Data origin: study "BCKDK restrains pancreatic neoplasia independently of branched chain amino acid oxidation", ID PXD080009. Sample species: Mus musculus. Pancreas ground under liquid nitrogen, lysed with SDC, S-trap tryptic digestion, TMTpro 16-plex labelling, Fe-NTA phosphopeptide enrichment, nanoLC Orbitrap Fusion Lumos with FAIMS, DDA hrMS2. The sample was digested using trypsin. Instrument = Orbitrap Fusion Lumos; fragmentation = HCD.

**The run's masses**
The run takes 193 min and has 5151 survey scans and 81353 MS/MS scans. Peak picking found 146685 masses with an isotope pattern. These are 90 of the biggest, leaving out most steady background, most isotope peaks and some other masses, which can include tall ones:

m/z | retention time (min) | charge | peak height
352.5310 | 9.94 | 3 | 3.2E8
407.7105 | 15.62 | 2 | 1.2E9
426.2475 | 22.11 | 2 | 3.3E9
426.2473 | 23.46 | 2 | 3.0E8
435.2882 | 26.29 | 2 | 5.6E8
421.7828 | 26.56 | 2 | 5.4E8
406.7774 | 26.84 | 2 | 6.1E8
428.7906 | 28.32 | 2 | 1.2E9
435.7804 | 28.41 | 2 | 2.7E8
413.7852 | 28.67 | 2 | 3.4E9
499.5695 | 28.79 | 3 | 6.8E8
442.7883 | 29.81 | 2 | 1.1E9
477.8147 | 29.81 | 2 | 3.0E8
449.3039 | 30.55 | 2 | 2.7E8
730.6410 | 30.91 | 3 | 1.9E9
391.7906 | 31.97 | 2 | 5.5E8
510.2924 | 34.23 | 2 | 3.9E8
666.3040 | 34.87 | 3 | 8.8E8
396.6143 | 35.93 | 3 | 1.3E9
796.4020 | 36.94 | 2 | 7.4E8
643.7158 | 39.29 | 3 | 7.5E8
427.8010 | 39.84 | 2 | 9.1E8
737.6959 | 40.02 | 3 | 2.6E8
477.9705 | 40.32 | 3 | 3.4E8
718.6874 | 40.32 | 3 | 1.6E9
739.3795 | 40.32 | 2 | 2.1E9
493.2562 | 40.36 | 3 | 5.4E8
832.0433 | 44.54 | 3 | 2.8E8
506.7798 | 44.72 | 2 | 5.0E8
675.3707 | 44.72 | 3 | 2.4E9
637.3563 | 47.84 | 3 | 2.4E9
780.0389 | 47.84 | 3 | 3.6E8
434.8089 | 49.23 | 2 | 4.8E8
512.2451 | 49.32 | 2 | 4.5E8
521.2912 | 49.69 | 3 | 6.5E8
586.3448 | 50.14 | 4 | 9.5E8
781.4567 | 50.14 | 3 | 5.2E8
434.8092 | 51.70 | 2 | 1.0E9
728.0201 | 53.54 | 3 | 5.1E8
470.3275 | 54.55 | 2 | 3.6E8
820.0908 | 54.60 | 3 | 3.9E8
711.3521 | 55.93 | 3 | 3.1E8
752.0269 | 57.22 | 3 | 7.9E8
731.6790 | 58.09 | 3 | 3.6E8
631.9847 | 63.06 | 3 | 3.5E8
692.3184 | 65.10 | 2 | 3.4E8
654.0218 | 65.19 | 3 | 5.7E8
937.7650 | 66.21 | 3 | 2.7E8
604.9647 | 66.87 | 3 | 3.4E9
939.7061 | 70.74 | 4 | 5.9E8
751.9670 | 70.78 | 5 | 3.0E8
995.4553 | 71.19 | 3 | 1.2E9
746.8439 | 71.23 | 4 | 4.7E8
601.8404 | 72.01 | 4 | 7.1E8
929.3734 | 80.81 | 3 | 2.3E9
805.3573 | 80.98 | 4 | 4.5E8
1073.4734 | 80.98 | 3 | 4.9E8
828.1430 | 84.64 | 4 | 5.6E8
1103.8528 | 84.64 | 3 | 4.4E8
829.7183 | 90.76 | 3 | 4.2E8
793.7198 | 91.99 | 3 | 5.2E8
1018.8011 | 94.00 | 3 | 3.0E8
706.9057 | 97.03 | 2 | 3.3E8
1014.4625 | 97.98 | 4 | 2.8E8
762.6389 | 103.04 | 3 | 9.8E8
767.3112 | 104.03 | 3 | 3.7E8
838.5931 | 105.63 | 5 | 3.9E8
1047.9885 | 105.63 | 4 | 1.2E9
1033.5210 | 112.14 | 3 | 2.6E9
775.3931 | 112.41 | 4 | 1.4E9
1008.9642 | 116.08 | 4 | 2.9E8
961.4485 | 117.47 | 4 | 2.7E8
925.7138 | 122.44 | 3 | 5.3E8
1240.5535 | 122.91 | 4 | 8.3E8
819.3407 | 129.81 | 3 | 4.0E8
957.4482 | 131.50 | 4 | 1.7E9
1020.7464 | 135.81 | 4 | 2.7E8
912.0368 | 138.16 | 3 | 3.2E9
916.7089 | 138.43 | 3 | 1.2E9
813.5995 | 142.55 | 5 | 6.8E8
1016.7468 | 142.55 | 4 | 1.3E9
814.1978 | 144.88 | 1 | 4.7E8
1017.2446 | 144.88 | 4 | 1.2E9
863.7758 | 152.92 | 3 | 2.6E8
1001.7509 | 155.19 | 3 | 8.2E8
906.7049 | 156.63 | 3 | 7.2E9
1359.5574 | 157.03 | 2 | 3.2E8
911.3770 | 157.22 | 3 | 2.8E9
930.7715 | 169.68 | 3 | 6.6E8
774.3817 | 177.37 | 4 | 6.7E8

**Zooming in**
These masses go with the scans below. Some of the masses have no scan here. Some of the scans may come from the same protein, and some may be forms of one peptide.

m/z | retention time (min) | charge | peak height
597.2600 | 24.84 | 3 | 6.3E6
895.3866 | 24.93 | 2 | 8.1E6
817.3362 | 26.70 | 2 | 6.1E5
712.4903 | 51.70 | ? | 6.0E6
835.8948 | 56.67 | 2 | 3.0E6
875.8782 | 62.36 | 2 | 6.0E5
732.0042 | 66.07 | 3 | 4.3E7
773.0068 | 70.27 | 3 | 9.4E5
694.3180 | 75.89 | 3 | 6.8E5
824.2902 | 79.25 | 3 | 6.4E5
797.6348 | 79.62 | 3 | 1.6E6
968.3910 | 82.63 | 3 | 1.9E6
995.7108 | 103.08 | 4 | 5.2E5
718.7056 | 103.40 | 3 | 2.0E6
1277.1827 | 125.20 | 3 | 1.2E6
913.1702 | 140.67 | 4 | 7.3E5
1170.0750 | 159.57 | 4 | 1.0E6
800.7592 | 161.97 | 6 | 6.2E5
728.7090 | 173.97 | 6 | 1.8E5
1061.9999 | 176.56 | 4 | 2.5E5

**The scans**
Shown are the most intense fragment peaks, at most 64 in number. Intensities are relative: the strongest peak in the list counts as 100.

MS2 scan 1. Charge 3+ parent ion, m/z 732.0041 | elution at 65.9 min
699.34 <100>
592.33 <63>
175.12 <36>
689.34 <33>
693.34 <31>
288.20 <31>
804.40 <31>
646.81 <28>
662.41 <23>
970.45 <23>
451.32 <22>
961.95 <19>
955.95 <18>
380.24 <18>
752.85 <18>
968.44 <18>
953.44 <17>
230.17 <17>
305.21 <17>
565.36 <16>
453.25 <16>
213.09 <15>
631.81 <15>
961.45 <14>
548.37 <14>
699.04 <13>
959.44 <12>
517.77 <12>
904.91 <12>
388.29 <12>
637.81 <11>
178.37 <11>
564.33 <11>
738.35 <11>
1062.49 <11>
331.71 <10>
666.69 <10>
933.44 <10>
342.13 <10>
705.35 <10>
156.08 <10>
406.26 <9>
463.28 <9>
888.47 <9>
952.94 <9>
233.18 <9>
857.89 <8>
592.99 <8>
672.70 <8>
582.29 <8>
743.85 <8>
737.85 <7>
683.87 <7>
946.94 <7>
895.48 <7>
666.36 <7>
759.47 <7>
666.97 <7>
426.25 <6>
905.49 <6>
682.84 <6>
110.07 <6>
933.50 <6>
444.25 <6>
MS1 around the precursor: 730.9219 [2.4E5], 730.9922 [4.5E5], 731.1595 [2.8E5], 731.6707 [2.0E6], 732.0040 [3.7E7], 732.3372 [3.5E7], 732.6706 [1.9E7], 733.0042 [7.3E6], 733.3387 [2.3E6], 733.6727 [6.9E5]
Fragment ions: 175.12 = y1 +R | 288.20 = y2 +I | 406.26 = b1 +(tmtpro)-T | 463.28 = b2 +G | 592.33 = b3 +E | 804.40 = b5 +PD | 933.44 = b6 +E | 1062.49 = b7 +E | 905.49 = y8-H3PO4 | 453.25 = y8-H3PO4++ | 517.77 = y9-H3PO4++ | 582.29 = y10-H3PO4++ | 646.81 = y11-H3PO4++ | 752.85 = y13-H3PO4++ | 904.91 = b14-H3PO4++ | 564.33 = a3 | 699.34 = precursor-H3PO4+++ | 213.09 = internal PD | 342.13 = internal EPD | 305.21 = cleaved tag
Proposed sequence: (tmtpro)-TGEPDEEEGTFRSS(ph)IR
Posterior probability: 70%
Also possible: (tmtpro)-TGEPDEEEGTFRS(ph)SIR 20%
Too few site-determining ions to place the modification firmly.
From: Phospholemman (Fxyd1, Q9Z239)

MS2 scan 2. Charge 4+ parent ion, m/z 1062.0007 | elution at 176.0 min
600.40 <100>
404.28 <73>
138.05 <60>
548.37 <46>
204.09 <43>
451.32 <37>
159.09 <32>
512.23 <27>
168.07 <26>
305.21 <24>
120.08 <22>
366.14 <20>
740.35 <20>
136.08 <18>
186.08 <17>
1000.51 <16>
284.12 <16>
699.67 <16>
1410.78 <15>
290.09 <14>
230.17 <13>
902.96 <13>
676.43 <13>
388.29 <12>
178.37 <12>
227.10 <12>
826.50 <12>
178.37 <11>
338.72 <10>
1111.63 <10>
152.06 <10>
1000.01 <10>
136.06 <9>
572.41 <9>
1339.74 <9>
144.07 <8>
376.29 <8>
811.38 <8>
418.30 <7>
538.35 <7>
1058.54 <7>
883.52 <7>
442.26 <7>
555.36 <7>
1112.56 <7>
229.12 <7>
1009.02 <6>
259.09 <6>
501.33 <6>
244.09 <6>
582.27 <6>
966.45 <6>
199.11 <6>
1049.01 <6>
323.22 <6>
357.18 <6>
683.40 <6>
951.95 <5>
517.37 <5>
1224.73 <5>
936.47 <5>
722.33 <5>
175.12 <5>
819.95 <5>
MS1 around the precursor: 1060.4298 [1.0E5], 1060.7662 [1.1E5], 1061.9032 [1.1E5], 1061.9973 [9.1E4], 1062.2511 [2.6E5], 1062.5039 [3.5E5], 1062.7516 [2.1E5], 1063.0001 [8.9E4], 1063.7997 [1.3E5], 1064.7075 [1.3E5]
Fragment ions: 451.32 = y1 +K(tmtpro) | 548.37 = y2 +P | 555.36 = y4++ +EK(tmtpro) | 404.28 = b1 +(tmtpro)-V | 501.33 = b2 +P | 600.40 = b3 +V | 826.50 = b5 +PE | 883.52 = b6 +G | 1111.63 = b8 +LD | 1339.74 = b10 +LD | 1410.78 = b11 +A | 376.29 = a1 | 572.41 = a3 | 284.12 = internal PEG | 357.18 = internal INE | 512.23 = internal PEGLD | 159.09 = imm(W) | 305.21 = cleaved tag
Proposed sequence: (tmtpro)-VPVPEGLDLDAWINEPPS(ph)DS(ph)ES(ph)EDEK(tmtpro)PK(tmtpro)
Posterior probability: 75%
Also possible: something unlisted 25%
From: AP-3 complex subunit delta-1 (Ap3d1, O54774), if the peptide is right

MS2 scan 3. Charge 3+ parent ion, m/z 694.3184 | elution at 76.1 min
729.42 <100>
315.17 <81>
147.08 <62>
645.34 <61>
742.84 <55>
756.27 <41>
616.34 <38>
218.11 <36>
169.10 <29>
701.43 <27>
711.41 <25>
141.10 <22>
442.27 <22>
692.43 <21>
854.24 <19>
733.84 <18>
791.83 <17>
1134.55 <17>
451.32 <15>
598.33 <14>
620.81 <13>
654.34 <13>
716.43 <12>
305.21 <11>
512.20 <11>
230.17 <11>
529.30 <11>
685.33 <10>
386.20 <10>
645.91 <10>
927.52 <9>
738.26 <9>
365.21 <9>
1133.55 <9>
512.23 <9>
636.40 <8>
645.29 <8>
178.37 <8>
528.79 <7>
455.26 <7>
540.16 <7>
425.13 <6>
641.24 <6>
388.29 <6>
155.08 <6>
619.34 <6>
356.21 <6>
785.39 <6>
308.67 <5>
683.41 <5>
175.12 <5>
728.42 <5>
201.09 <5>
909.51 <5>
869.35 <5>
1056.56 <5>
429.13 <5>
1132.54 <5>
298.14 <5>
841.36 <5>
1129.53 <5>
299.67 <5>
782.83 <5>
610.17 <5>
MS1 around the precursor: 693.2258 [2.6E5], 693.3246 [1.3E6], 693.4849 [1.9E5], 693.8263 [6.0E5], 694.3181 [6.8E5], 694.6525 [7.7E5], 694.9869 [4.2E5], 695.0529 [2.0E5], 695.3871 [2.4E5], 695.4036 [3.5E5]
Fragment ions: 147.08 = y1 +Q | 218.11 = y2 +A | 315.17 = y3 +P | 386.20 = y4 +A | 442.27 = b1 +(tmtpro)-H | 529.30 = b2 +S | 616.34 = b3 +S | 308.67 = b3++ | 729.42 = b4 +L | 365.21 = b4++ | 927.52 = b6 +PT | 1056.56 = b7 +E | 528.79 = b7++ | 791.83 = b11++ | 201.09 = y2-NH3 | 298.14 = y3-NH3 | 841.36 = y8-NH3 | 598.33 = b3-H2O | 299.67 = b3-H2O++ | 711.41 = b4-H2O | 356.21 = b4-H2O++ | 909.51 = b6-H2O | 455.26 = b6-H2O++ | 620.81 = b9-H3PO4++ | 685.33 = b10-H3PO4++ | 742.84 = b11-H3PO4++ | 782.83 = b11-H2O++ | 701.43 = a4 | 141.10 = internal AP-CO | 169.10 = internal AP | 610.17 = internal PTES(ph)D | 305.21 = cleaved tag
Proposed sequence: (tmtpro)-HSSLPTES(ph)DEDIAPAQ
Posterior probability: 98%
From: AP-3 complex subunit delta-1 (Ap3d1, O54774)

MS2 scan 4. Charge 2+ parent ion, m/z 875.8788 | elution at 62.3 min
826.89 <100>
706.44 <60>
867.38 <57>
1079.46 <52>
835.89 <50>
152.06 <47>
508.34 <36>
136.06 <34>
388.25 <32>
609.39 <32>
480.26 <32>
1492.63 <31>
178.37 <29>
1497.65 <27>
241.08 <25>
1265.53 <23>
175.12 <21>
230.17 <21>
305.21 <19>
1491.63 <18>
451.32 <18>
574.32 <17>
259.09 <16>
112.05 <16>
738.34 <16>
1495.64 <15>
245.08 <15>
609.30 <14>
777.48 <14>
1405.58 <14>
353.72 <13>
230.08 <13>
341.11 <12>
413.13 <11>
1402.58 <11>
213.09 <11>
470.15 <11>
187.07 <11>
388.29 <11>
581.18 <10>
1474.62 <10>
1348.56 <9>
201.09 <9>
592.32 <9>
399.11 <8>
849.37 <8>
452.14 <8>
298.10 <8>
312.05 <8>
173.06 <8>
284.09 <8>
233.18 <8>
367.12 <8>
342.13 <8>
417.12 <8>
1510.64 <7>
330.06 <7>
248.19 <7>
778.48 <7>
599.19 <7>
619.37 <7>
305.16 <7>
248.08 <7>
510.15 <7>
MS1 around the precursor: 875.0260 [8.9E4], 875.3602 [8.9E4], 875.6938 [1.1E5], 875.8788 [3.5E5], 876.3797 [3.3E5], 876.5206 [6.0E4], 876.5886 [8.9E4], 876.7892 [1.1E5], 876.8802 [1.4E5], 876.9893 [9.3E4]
Fragment ions: 175.12 = y1 +R | 480.26 = y4 +GTF | 609.30 = y5 +E | 738.34 = y6 +E | 867.38 = y7 +E | 1079.46 = y9 +PD | 1265.53 = y11 +GE | 305.16 = y2-NH3 | 849.37 = y7-H2O | 574.32 = b3-H3PO4 | 826.89 = precursor-H3PO4++ | 342.13 = internal EPD | 305.21 = cleaved tag
Proposed sequence: (tmtpro)-T(ph)GEPDEEEGTFR
Posterior probability: 99%
From: Phospholemman (Fxyd1, Q9Z239)

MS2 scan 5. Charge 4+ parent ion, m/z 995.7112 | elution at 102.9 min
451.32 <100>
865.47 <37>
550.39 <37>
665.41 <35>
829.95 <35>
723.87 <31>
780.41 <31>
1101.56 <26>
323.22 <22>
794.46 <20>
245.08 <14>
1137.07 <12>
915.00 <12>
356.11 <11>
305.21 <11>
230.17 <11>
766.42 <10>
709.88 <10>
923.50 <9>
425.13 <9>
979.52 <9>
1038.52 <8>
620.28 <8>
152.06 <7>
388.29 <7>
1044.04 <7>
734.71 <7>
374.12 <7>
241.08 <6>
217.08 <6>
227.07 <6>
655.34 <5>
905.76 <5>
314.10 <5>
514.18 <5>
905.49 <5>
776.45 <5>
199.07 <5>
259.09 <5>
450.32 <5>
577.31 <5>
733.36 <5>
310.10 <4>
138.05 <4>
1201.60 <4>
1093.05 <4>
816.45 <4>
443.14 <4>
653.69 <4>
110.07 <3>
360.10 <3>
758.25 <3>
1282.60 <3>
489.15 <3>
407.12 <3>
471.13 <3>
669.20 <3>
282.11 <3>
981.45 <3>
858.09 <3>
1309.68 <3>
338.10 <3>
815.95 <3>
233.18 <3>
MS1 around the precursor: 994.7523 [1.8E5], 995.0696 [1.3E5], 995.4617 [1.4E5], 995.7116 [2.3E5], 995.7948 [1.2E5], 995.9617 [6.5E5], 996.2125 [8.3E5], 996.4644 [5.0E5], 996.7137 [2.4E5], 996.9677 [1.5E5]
Fragment ions: no ion series assigned
Proposed sequence: no peptide assigned

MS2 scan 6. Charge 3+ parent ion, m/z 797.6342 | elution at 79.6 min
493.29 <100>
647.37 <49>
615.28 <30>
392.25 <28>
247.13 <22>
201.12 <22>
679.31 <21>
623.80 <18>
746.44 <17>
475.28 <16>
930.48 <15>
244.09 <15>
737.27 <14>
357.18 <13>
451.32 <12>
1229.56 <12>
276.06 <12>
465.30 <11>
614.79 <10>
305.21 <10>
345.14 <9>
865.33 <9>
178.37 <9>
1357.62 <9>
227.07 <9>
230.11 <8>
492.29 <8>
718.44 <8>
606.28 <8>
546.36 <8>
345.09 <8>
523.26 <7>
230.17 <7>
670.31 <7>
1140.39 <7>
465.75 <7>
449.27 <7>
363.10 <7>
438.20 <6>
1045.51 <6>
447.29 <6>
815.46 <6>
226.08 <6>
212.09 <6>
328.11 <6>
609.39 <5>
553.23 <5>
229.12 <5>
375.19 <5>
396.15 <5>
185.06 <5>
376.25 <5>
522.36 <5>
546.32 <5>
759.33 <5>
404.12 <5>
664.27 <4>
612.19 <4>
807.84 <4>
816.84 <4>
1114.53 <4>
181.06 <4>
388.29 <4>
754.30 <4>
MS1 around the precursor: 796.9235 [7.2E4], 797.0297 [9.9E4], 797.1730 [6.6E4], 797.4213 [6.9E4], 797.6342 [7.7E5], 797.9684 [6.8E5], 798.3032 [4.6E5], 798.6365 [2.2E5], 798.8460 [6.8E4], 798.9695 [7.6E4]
Fragment ions: 247.13 = y2 +DI | 375.19 = y3 +Q | 392.25 = b1 +(tmtpro)-S | 493.29 = b2 +T | 647.37 = b4 +PG | 746.44 = b5 +V | 229.12 = y2-H2O | 357.18 = y3-H2O | 475.28 = b2-H2O | 815.46 = b6-H3PO4 | 930.48 = b7-H3PO4 | 1045.51 = b8-H3PO4 | 465.30 = a2 | 718.44 = a5 | 230.11 = internal TQ | 244.09 = internal DQ | 276.06 = internal C(cam)D | 345.09 = internal C(cam)DS-H2O | 345.14 = internal TQD | 363.10 = internal C(cam)DS | 404.12 = internal DQC(cam) | 305.21 = cleaved tag
Proposed sequence: (tmtpro)-STPGVS(ph)DDS(ph)DQC(cam)DSTQDI
Posterior probability: 85%
Also possible: (tmtpro)-STPGVS(ph)DDSDQC(cam)DS(ph)TQDI 10%
Too few site-determining ions to place the modification firmly.
From: Dysbindin (Dtnbp1, Q91WZ8)

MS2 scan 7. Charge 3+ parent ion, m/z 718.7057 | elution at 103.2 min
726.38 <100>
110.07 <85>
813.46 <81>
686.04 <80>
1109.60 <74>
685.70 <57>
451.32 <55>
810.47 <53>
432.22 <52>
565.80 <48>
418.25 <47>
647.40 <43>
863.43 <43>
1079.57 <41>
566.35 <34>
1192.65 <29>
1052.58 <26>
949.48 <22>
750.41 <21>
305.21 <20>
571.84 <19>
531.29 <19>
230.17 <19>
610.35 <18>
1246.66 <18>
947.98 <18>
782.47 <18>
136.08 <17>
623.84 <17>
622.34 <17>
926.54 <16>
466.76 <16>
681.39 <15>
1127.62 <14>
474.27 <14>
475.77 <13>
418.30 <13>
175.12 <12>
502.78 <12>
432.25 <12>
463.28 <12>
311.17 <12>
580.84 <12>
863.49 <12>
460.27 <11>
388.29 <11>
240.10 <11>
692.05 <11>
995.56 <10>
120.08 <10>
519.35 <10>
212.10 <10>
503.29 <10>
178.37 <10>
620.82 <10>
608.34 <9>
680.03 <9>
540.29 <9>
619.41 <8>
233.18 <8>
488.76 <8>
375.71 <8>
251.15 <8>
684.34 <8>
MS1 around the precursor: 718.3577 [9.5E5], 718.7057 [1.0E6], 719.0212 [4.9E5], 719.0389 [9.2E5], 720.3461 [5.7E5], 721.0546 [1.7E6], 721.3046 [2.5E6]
Fragment ions: 175.12 = y1 +R | 503.29 = y4 +SQL | 813.46 = y7 +PNV | 926.54 = y8 +L | 418.30 = b1 +(tmtpro)-L | 519.35 = b2 +T | 647.40 = b3 +Q | 810.47 = b4 +Y | 474.27 = b5++ +H | 502.78 = b6++ +G | 531.29 = b7++ +G | 995.56 = y9-H3PO4 | 1052.58 = y10-H3PO4 | 1109.60 = y11-H3PO4 | 1246.66 = y12-H3PO4 | 623.84 = y12-H3PO4++ | 565.80 = b8-H3PO4++ | 622.34 = b9-H3PO4++ | 619.41 = a3 | 782.47 = a4 | 212.10 = internal PN | 311.17 = internal PNV | 110.07 = imm(H) | 136.08 = imm(Y) | 305.21 = cleaved tag
Proposed sequence: (tmtpro)-LTQYHGGS(ph)LPNVSQLR
Posterior probability: 99%
From: CREB-regulated transcription coactivator 3 (Crtc3, Q91X84)

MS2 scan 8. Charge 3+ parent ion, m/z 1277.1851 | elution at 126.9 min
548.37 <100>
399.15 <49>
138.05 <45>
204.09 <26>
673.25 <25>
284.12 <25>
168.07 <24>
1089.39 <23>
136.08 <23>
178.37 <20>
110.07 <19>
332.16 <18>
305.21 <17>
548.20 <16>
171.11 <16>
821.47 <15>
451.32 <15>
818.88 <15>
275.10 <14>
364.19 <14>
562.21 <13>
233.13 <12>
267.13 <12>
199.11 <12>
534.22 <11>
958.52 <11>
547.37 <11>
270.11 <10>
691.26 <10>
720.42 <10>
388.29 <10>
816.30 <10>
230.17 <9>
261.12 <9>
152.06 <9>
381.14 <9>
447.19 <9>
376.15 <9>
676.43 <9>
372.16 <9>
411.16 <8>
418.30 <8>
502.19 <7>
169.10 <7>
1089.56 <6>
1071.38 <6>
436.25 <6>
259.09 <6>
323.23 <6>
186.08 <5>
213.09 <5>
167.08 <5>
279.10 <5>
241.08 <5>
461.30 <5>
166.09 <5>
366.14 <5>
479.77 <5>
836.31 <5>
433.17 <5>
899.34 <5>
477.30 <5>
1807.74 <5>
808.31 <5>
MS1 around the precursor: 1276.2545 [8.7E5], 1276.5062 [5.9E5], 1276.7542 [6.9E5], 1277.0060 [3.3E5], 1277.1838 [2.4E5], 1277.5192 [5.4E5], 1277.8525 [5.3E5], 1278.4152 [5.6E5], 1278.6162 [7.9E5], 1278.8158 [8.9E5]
Fragment ions: 451.32 = y1 +K(tmtpro) | 548.37 = y2 +P | 720.42 = y4 +GD | 821.47 = y5 +T | 958.52 = y6 +H | 479.77 = y6++ | 1089.56 = y7 +M | 818.88 = y12++ | 275.10 = b2-H3PO4 | 372.16 = b3-H3PO4 | 673.25 = b6-H3PO4 | 836.31 = b7-H3PO4 | 270.11 = internal PGD | 284.12 = internal PAD | 332.16 = internal YPA | 376.15 = internal YDP | 399.15 = internal PADD | 411.16 = internal HTGD | 433.17 = internal YPGD | 447.19 = internal YPAD | 548.20 = internal PGDYD | 562.21 = internal PADDY | 691.26 = internal PADDYE | 110.07 = imm(H) | 136.08 = imm(Y) | 305.21 = cleaved tag
Proposed sequence: (ac)-S(ph)YPADDYESEAAYDPYAYPGDYDMHTGDPK(tmtpro)
Posterior probability: 40%
Also possible: (ac)-SYPADDYESEAAYDPYAY(ph)PGDYDMHTGDPK(tmtpro) 15%; (ac)-SYPADDYES(ph)EAAYDPYAYPGDYDMHTGDPK(tmtpro) 15%; (ac)-SYPADDYESEAAY(ph)DPYAYPGDYDMHTGDPK(tmtpro) 5%; something unlisted 25%
Too few site-determining ions to place the modification firmly.
From: Eukaryotic translation initiation factor 3 subunit L (Eif3l, Q8QZY1), if the peptide is right

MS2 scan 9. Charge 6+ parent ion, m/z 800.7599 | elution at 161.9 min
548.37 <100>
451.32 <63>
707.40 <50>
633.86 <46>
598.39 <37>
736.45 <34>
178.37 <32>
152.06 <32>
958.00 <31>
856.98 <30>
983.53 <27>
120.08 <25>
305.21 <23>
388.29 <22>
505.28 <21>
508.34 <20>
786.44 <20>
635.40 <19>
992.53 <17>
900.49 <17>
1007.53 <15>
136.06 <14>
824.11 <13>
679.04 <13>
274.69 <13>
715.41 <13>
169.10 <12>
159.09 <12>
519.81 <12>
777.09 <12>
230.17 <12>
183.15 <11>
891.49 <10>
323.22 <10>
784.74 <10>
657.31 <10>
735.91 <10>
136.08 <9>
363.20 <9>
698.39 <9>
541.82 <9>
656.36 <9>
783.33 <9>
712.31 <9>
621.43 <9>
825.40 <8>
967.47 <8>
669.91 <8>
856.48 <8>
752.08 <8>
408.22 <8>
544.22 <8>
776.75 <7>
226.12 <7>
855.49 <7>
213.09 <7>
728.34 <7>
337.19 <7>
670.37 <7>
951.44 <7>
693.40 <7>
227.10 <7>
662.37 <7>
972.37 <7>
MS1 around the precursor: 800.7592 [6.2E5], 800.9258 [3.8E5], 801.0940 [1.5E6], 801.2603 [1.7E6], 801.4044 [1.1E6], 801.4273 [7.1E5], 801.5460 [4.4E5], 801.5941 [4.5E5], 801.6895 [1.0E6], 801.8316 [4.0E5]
Fragment ions: 451.32 = y1 +K(tmtpro) | 548.37 = y2 +P | 274.69 = y2++ | 635.40 = y3 +S | 736.45 = y4 +T | 519.81 = b4++ | 633.86 = b6++ +LD | 707.40 = b7++ +F | 856.98 = b9++ +WL | 900.49 = b10++ +S | 698.39 = b7-H2O++ | 891.49 = b10-H2O++ | 992.53 = b12-H3PO4++ | 169.10 = internal PA | 337.19 = internal PPAA | 363.20 = internal PPPA | 408.22 = internal PPAAA | 505.28 = internal PPPAAA | 544.22 = internal PSTEE | 657.31 = internal PSTEEL | 120.08 = imm(F) | 159.09 = imm(W) | 305.21 = cleaved tag
Proposed sequence: (tmtpro)-K(tmtpro)GEDLDFWLSTT(ph)PPPAAAPIPAPSTEELAASTITSPK(tmtpro)
Posterior probability: 35%
Also possible: (tmtpro)-K(tmtpro)GEDLDFWLS(ph)TTPPPAAAPIPAPSTEELAASTITSPK(tmtpro) 20%; (tmtpro)-K(tmtpro)GEDLDFWLSTTPPPAAAPIPAPSTEELAAS(ph)TITSPK(tmtpro) 15%; (tmtpro)-K(tmtpro)GEDLDFWLST(ph)TPPPAAAPIPAPSTEELAASTITSPK(tmtpro) 5%; something unlisted 25%
Too few site-determining ions to place the modification firmly.
From: AP-3 complex subunit delta-1 (Ap3d1, O54774), if the peptide is right

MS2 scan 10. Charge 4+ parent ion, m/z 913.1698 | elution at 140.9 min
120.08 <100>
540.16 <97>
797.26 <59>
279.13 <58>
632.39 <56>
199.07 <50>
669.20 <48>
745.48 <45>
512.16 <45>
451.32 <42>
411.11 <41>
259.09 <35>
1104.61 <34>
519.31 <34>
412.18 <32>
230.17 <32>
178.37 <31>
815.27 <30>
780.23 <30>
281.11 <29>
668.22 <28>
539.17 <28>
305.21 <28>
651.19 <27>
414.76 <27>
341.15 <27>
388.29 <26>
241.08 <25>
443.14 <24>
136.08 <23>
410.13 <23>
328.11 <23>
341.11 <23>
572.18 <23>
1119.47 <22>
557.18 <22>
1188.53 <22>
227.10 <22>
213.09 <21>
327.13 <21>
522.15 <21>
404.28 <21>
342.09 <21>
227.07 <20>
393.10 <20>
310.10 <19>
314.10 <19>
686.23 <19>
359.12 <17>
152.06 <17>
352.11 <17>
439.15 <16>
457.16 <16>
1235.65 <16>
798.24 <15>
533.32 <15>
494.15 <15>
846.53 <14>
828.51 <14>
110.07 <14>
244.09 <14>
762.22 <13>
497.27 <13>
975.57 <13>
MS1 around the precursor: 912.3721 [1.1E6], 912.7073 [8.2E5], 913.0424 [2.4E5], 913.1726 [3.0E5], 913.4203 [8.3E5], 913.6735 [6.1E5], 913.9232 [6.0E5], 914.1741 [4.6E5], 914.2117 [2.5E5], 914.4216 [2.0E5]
Fragment ions: 279.13 = y2 +PY | 404.28 = b1 +(tmtpro)-V | 519.31 = b2 +D | 632.39 = b3 +I | 745.48 = b4 +I | 846.53 = b5 +T | 975.57 = b6 +E | 1104.61 = b7 +E | 1235.65 = b8 +M | 828.51 = b5-H2O | 136.08 = imm(Y) | 305.21 = cleaved tag
Proposed sequence: (tmtpro)-VDIITEEMPENALPS(ph)DEDDK(tmtpro)DPNDPY
Posterior probability: 55%
Also possible: (tmtpro)-VDIITEEMPENALPSDEDDK(tmtpro)DPNDPY(ph) 35%
Too few site-determining ions to place the modification firmly.
From: AP-3 complex subunit delta-1 (Ap3d1, O54774)

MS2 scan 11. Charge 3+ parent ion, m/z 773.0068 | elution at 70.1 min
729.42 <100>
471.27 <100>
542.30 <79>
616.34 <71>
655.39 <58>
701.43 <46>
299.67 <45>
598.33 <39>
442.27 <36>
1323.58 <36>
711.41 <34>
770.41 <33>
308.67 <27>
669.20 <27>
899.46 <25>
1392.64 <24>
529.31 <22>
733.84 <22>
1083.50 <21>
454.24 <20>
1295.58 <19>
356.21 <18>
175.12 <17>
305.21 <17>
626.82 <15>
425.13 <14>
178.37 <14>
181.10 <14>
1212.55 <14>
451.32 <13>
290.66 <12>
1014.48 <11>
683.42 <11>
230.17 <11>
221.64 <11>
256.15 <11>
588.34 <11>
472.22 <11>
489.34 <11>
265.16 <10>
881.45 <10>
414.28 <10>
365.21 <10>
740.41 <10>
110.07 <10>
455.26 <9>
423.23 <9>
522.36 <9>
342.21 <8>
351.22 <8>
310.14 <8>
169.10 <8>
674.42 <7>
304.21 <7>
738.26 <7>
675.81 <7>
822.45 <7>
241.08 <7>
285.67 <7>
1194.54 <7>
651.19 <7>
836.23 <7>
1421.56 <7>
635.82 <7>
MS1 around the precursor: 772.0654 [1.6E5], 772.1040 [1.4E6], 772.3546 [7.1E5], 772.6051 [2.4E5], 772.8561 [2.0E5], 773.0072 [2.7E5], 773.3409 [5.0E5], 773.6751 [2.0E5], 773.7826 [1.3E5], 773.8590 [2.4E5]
Compared with scan 3, the neutral mass is about 236.07 Da heavier. Recurring here: that scan's b1, b2, b3, b3++, b4 and b4++.
Fragment ions: 175.12 = y1 +R | 471.27 = y4 +PAQ | 542.30 = y5 +A | 655.39 = y6 +I | 770.41 = y7 +D | 899.46 = y8 +E | 1014.48 = y9 +D | 442.27 = b1 +(tmtpro)-H | 221.64 = b1++ | 529.31 = b2 +S | 265.16 = b2++ | 616.34 = b3 +S | 308.67 = b3++ | 729.42 = b4 +L | 365.21 = b4++ | 454.24 = y4-NH3 | 881.45 = y8-H2O | 1083.50 = y10-H3PO4 | 1212.55 = y11-H3PO4 | 256.15 = b2-H2O++ | 598.33 = b3-H2O | 299.67 = b3-H2O++ | 711.41 = b4-H2O | 356.21 = b4-H2O++ | 455.26 = b6-H3PO4++ | 414.28 = a1 | 588.34 = a3 | 701.43 = a4 | 169.10 = internal AP | 110.07 = imm(H) | 305.21 = cleaved tag
Proposed sequence: (tmtpro)-HSSLPT(ph)ES(ph)DEDIAPAQR
Posterior probability: 99%
From: AP-3 complex subunit delta-1 (Ap3d1, O54774)

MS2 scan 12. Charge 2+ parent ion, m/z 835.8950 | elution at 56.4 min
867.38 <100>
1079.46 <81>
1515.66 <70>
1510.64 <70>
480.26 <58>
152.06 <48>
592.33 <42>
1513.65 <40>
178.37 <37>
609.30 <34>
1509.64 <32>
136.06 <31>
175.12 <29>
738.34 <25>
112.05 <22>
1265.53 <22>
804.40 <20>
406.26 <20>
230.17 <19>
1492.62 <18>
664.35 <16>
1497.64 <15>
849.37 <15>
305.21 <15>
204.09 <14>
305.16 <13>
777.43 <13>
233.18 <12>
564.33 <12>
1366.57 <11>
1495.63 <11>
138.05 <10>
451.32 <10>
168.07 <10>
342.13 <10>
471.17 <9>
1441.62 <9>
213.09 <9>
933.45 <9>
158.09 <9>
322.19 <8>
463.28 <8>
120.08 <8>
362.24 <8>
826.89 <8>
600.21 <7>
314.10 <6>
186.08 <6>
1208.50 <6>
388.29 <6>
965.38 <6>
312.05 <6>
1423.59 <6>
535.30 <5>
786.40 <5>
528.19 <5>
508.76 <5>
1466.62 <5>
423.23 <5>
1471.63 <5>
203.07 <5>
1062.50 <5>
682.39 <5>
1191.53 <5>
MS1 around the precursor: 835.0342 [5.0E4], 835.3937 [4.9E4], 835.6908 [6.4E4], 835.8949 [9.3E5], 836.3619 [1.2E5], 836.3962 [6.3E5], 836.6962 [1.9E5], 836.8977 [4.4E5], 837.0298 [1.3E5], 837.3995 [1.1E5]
Relative to scan 4, this peptide measures about 79.97 Da lighter. The peaks in common include scan 4's y1, y4, y5, y6, y7, y9 and y11.
Fragment ions: 175.12 = y1 +R | 322.19 = y2 +F | 423.23 = y3 +T | 480.26 = y4 +G | 609.30 = y5 +E | 738.34 = y6 +E | 867.38 = y7 +E | 1079.46 = y9 +PD | 1208.50 = y10 +E | 1265.53 = y11 +G | 406.26 = b1 +(tmtpro)-T | 463.28 = b2 +G | 592.33 = b3 +E | 804.40 = b5 +PD | 933.45 = b6 +E | 1062.50 = b7 +E | 1191.53 = b8 +E | 158.09 = y1-NH3 | 305.16 = y2-NH3 | 849.37 = y7-H2O | 965.38 = y8-NH3 | 786.40 = b5-H2O | 564.33 = a3 | 826.89 = precursor-H2O++ | 213.09 = internal PD | 342.13 = internal EPD | 471.17 = internal EPDE | 600.21 = internal PDEEE | 120.08 = imm(F) | 305.21 = cleaved tag
Proposed sequence: (tmtpro)-TGEPDEEEGTFR
Posterior probability: 99%
From: Phospholemman (Fxyd1, Q9Z239)

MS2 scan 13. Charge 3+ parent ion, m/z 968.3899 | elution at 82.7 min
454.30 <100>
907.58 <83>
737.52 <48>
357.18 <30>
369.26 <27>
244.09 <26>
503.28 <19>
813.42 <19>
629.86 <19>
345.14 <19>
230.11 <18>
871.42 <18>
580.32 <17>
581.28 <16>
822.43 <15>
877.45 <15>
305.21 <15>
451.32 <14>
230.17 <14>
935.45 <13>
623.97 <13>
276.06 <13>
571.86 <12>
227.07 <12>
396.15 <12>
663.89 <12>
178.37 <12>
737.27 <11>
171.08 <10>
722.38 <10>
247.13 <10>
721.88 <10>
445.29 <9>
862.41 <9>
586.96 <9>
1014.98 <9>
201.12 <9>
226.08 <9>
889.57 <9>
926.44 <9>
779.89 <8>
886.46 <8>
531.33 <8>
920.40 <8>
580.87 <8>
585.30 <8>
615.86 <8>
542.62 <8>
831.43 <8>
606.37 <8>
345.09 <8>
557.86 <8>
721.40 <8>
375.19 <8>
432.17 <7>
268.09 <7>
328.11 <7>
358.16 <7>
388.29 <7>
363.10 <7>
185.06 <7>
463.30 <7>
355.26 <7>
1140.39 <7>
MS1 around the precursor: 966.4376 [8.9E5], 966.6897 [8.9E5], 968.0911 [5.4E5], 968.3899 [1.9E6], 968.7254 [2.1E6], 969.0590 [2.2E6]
Fragment ions: 247.13 = y2 +DI | 375.19 = y3 +Q | 737.52 = b1 +(tmtpro)-K(tmtpro) | 369.26 = b1++ | 503.28 = b3++ +ST(ph) | 580.32 = b5++ +PG | 629.86 = b6++ +V | 357.18 = y3-H2O | 358.16 = y3-NH3 | 907.58 = b3-H3PO4 | 454.30 = b3-H3PO4++ | 531.33 = b5-H3PO4++ | 580.87 = b6-H3PO4++ | 721.88 = b8-H3PO4++ | 920.40 = b11-H3PO4++ | 230.11 = internal TQ | 244.09 = internal DQ | 276.06 = internal C(cam)D | 345.09 = internal C(cam)DS-H2O | 345.14 = internal TQD | 363.10 = internal C(cam)DS | 432.17 = internal DSTQ | 305.21 = cleaved tag | 722.38 = b8-H3PO4++ 13C
Proposed sequence: (tmtpro)-K(tmtpro)ST(ph)PGVS(ph)DDS(ph)DQC(cam)DSTQDI
Posterior probability: 65%
Also possible: (tmtpro)-K(tmtpro)S(ph)TPGVS(ph)DDS(ph)DQC(cam)DSTQDI 15%; (tmtpro)-K(tmtpro)ST(ph)PGVS(ph)DDSDQC(cam)DS(ph)TQDI 5%; something unlisted 15%
Too few site-determining ions to place the modification firmly.
From: Dysbindin (Dtnbp1, Q91WZ8)

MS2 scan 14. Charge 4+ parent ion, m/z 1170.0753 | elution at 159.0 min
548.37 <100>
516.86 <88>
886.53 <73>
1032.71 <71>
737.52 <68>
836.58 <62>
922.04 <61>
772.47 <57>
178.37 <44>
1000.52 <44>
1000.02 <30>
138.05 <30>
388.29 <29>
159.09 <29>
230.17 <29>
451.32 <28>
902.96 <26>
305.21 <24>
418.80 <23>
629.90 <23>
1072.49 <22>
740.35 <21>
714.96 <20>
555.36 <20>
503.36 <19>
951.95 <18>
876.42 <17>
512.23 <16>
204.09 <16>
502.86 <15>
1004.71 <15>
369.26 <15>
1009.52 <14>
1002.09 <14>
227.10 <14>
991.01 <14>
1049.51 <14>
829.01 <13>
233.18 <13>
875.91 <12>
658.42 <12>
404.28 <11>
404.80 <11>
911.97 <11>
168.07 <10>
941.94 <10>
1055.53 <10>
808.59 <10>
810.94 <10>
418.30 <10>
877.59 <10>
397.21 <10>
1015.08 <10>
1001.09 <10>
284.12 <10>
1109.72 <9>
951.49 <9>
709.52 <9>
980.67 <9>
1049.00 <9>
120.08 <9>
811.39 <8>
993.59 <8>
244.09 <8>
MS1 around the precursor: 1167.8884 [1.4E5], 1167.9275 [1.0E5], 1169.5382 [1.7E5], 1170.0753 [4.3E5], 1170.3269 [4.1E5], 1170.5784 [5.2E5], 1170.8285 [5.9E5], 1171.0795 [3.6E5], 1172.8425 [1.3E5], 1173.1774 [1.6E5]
Fragment ions: 451.32 = y1 +K(tmtpro) | 548.37 = y2 +P | 980.67 = y3 +K(tmtpro) | 1109.72 = y4 +E | 555.36 = y4++ | 737.52 = b1 +(tmtpro)-K(tmtpro) | 369.26 = b1++ | 836.58 = b2 +V | 418.80 = b2++ | 1032.71 = b4 +PV | 516.86 = b4++ | 629.90 = b6++ +PE | 658.42 = b7++ +G | 714.96 = b8++ +L | 772.47 = b9++ +D | 829.01 = b10++ +L | 886.53 = b11++ +D | 922.04 = b12++ +A | 1015.08 = b13++ +W | 709.52 = a1 | 808.59 = a2 | 1004.71 = a4 | 227.10 = internal PE | 244.09 = internal NE | 284.12 = internal PEG | 397.21 = internal PEGL | 512.23 = internal PEGLD | 159.09 = imm(W) | 305.21 = cleaved tag
Proposed sequence: (tmtpro)-K(tmtpro)VPVPEGLDLDAWINEPPS(ph)DS(ph)ES(ph)EDEK(tmtpro)PK(tmtpro)
Posterior probability: 80%
Also possible: something unlisted 20%
From: AP-3 complex subunit delta-1 (Ap3d1, O54774), if the peptide is right

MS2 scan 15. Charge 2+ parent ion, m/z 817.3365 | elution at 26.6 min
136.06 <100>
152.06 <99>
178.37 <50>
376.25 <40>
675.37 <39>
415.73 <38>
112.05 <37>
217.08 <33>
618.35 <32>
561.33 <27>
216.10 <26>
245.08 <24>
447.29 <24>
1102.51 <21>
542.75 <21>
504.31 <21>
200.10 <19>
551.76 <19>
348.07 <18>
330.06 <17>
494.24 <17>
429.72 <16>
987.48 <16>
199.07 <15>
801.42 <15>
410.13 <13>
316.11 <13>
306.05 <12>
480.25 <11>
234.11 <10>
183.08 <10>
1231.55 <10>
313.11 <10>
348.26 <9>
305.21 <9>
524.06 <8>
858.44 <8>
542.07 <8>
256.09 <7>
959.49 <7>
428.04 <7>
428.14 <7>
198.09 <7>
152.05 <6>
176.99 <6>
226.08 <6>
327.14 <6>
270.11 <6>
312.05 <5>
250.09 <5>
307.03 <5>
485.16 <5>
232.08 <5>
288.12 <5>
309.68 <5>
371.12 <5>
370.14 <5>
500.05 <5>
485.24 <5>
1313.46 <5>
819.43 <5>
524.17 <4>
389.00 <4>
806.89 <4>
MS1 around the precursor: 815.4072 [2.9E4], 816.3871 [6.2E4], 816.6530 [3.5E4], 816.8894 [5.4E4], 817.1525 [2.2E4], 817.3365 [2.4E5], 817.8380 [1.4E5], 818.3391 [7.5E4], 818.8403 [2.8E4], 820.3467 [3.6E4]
Fragment ions: 234.11 = y2 +QS | 376.25 = b1 +(tmtpro)-A | 447.29 = b2 +A | 504.31 = b3 +G | 561.33 = b4 +G | 618.35 = b5 +G | 675.37 = b6 +G | 216.10 = y2-H2O | 217.08 = y2-NH3 | 288.12 = y3-NH3 | 801.42 = b8-H3PO4 | 858.44 = b9-H3PO4 | 987.48 = b10-H3PO4 | 1102.51 = b11-H3PO4 | 1231.55 = b12-H3PO4 | 348.26 = a1 | 316.11 = internal DEA | 305.21 = cleaved tag
Proposed sequence: (tmtpro)-AAGGGGGS(ph)GEDEAQS
Posterior probability: 99%
From: Golgi phosphoprotein 3 (Golph3, Q9CRA5)

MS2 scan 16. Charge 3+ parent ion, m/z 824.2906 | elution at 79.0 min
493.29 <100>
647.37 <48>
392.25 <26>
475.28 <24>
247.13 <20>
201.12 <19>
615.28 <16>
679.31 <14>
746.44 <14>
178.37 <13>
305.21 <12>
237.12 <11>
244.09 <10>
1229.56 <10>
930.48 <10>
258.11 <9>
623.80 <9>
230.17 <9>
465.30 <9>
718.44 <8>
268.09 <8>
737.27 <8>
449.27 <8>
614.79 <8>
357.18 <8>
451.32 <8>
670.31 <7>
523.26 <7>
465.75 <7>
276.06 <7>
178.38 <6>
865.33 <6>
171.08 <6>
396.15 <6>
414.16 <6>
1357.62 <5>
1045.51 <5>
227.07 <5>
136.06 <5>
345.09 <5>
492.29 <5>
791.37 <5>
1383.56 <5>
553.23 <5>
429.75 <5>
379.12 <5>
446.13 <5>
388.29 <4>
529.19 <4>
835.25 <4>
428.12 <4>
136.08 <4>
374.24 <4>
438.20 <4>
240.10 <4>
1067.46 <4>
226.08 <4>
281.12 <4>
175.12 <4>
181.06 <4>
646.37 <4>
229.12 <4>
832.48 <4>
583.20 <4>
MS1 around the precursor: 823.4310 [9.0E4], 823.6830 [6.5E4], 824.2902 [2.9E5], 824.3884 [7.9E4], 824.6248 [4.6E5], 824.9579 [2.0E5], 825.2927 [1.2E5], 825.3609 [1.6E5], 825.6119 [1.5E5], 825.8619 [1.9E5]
Against scan 6, this peptide measures about 79.97 Da heavier. The peaks in common include that scan's b1, b2, b4, b5 and y2.
Fragment ions: 247.13 = y2 +DI | 392.25 = b1 +(tmtpro)-S | 493.29 = b2 +T | 647.37 = b4 +PG | 746.44 = b5 +V | 229.12 = y2-H2O | 357.18 = y3-H2O | 475.28 = b2-H2O | 930.48 = b7-H3PO4 | 1045.51 = b8-H3PO4 | 465.30 = a2 | 718.44 = a5 | 244.09 = internal DQ | 276.06 = internal C(cam)D | 305.21 = cleaved tag
Proposed sequence: (tmtpro)-STPGVS(ph)DDS(ph)DQC(cam)DS(ph)TQDI
Posterior probability: 60%
Also possible: (tmtpro)-STPGVS(ph)DDS(ph)DQC(cam)DST(ph)QDI 15%; (tmtpro)-STPGVS(ph)DDSDQC(cam)DS(ph)T(ph)QDI 10%
Too few site-determining ions to place the modification firmly.
From: Dysbindin (Dtnbp1, Q91WZ8)

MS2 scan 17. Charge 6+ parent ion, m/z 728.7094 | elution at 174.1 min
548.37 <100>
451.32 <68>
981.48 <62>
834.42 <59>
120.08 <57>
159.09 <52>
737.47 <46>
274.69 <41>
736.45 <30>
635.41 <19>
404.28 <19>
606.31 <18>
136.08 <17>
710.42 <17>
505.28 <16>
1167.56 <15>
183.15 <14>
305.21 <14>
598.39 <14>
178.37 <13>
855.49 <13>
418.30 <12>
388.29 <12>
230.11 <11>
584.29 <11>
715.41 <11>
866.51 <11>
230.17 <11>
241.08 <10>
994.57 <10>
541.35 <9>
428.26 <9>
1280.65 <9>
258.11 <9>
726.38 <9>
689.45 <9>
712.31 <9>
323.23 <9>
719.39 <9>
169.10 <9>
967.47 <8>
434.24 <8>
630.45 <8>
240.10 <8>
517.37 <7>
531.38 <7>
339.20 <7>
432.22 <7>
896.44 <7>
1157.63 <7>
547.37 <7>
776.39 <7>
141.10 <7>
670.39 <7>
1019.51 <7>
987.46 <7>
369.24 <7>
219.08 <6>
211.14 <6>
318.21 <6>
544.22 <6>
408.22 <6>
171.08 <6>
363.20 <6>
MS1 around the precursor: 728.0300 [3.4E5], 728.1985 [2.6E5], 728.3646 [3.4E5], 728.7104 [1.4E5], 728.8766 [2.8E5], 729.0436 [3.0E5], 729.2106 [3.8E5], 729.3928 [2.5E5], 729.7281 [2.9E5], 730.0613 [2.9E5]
Fragment ions: 451.32 = y1 +K(tmtpro) | 548.37 = y2 +P | 274.69 = y2++ | 635.41 = y3 +S | 318.21 = y3++ | 736.45 = y4 +T | 606.31 = b3 +(tmtpro)-GED | 719.39 = b4 +L | 834.42 = b5 +D | 981.48 = b6 +F | 1167.56 = b7 +W | 1280.65 = b8 +L | 141.10 = internal PA-CO | 169.10 = internal PA | 183.15 = internal PI-CO | 211.14 = internal PI | 363.20 = internal PPPA | 408.22 = internal PPAAA | 434.24 = internal PPPAA | 505.28 = internal PPPAAA | 544.22 = internal PSTEE | 120.08 = imm(F) | 159.09 = imm(W) | 305.21 = cleaved tag
Proposed sequence: (tmtpro)-GEDLDFWLSTTPPPAAAPIPAPSTEELAAS(ph)TITSPK(tmtpro)
Posterior probability: 30%
Also possible: (tmtpro)-GEDLDFWLSTT(ph)PPPAAAPIPAPSTEELAASTITSPK(tmtpro) 20%; (tmtpro)-GEDLDFWLSTTPPPAAAPIPAPSTEELAAST(ph)ITSPK(tmtpro) 15%; (tmtpro)-GEDLDFWLS(ph)TTPPPAAAPIPAPSTEELAASTITSPK(tmtpro) 15%; something unlisted 20%
Too few site-determining ions to place the modification firmly.
From: AP-3 complex subunit delta-1 (Ap3d1, O54774), if the peptide is right

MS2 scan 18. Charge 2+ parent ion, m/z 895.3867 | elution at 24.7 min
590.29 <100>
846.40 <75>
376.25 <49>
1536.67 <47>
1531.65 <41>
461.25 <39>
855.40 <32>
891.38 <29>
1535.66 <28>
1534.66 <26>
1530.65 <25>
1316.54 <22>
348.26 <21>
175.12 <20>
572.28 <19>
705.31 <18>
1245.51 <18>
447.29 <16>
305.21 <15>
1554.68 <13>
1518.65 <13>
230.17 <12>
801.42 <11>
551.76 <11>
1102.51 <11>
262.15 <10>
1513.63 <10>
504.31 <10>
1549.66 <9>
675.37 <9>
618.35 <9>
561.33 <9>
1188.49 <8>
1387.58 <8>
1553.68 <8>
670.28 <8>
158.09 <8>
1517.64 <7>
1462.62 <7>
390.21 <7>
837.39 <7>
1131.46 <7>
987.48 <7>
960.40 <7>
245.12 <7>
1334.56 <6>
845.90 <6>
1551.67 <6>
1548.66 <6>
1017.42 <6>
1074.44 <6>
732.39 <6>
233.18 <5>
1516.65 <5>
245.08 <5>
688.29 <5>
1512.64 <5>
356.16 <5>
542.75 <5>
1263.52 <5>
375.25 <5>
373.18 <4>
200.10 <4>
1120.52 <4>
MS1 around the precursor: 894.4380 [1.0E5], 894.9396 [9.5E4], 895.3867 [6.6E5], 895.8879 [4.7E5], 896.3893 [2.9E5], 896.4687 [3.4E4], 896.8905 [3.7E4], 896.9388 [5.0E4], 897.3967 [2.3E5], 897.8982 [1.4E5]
Compared with scan 15, the neutral mass is about 156.10 Da heavier. Shared peaks include scan 15's b1, b2, b3, b4, b5 and b6. Shifted by that mass: that scan's y2 to 390.21 (y3 here).
Fragment ions: 175.12 = y1 +R | 262.15 = y2 +S | 390.21 = y3 +Q | 461.25 = y4 +A | 590.29 = y5 +E | 705.31 = y6 +D | 891.38 = y8 +GE | 376.25 = b1 +(tmtpro)-A | 447.29 = b2 +A | 504.31 = b3 +G | 561.33 = b4 +G | 618.35 = b5 +G | 675.37 = b6 +G | 732.39 = b7 +G | 158.09 = y1-NH3 | 245.12 = y2-NH3 | 373.18 = y3-NH3 | 572.28 = y5-H2O | 688.29 = y6-NH3 | 960.40 = y9-H3PO4 | 1017.42 = y10-H3PO4 | 1074.44 = y11-H3PO4 | 1131.46 = y12-H3PO4 | 1188.49 = y13-H3PO4 | 1245.51 = y14-H3PO4 | 1316.54 = y15-H3PO4 | 801.42 = b8-H3PO4 | 987.48 = b10-H3PO4 | 1102.51 = b11-H3PO4 | 348.26 = a1 | 846.40 = precursor-H3PO4++ | 200.10 = internal AQ | 245.08 = internal ED | 305.21 = cleaved tag
Proposed sequence: (tmtpro)-AAGGGGGS(ph)GEDEAQSR
Posterior probability: 99%
From: Golgi phosphoprotein 3 (Golph3, Q9CRA5)

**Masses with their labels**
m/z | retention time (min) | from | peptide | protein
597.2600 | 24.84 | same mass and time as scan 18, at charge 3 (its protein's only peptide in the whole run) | (tmtpro)-AAGGGGGS(ph)GEDEAQSR | Golph3 (rests on one peptide)
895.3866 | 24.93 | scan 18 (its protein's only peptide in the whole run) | (tmtpro)-AAGGGGGS(ph)GEDEAQSR | Golph3 (rests on one peptide)
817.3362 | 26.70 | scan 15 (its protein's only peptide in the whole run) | (tmtpro)-AAGGGGGS(ph)GEDEAQS | Golph3 (rests on one peptide)
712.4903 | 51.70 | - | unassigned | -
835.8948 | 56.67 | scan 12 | (tmtpro)-TGEPDEEEGTFR | Fxyd1
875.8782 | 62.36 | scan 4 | (tmtpro)-T(ph)GEPDEEEGTFR | Fxyd1
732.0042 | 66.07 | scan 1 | (tmtpro)-TGEPDEEEGTFRSS(ph)IR (site uncertain) | Fxyd1
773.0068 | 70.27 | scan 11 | (tmtpro)-HSSLPT(ph)ES(ph)DEDIAPAQR | Ap3d1
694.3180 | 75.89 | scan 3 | (tmtpro)-HSSLPTES(ph)DEDIAPAQ | Ap3d1
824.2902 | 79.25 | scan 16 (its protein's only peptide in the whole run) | (tmtpro)-STPGVS(ph)DDS(ph)DQC(cam)DS(ph)TQDI (site uncertain) | Dtnbp1 (rests on one peptide)
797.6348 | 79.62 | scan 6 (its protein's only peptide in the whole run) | (tmtpro)-STPGVS(ph)DDS(ph)DQC(cam)DSTQDI (site uncertain) | Dtnbp1 (rests on one peptide)
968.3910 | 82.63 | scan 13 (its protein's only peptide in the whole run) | (tmtpro)-K(tmtpro)ST(ph)PGVS(ph)DDS(ph)DQC(cam)DSTQDI (site uncertain) | Dtnbp1 (rests on one peptide)
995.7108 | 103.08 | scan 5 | unassigned | -
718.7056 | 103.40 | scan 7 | (tmtpro)-LTQYHGGS(ph)LPNVSQLR | Crtc3
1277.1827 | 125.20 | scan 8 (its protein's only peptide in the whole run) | (ac)-S(ph)YPADDYESEAAYDPYAYPGDYDMHTGDPK(tmtpro) (only a guess) | Eif3l, if the peptide is right (rests on one peptide)
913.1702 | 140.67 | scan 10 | (tmtpro)-VDIITEEMPENALPS(ph)DEDDK(tmtpro)DPNDPY (site uncertain) | Ap3d1
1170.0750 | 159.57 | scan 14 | (tmtpro)-K(tmtpro)VPVPEGLDLDAWINEPPS(ph)DS(ph)ES(ph)EDEK(tmtpro)PK(tmtpro) (uncertain) | Ap3d1, if the peptide is right
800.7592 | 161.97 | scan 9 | (tmtpro)-K(tmtpro)GEDLDFWLSTT(ph)PPPAAAPIPAPSTEELAASTITSPK(tmtpro) (only a guess) | Ap3d1, if the peptide is right
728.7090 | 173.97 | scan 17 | (tmtpro)-GEDLDFWLSTTPPPAAAPIPAPSTEELAAS(ph)TITSPK(tmtpro) (only a guess) | Ap3d1, if the peptide is right
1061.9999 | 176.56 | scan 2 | (tmtpro)-VPVPEGLDLDAWINEPPS(ph)DS(ph)ES(ph)EDEK(tmtpro)PK(tmtpro) (uncertain) | Ap3d1, if the peptide is right

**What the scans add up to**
- Scans 1, 4 and 12: 2 peptides of Phospholemman (Fxyd1, Q9Z239). These scans cover residues 70-85 of its 92 residues.
- Scans 3, 10 and 11: 3 peptides of AP-3 complex subunit delta-1 (Ap3d1, O54774). These scans cover residues 753-795 of its 1199 residues. Scans 2, 9, 14 and 17 may belong here too.
- Scans 6, 13 and 16: 2 peptides of Dysbindin (Dtnbp1, Q91WZ8). These scans cover residues 334-352 of its 352 residues.
- Scans 15 and 18: 2 peptides of Golgi phosphoprotein 3 (Golph3, Q9CRA5). These scans cover residues 28-43 of its 298 residues.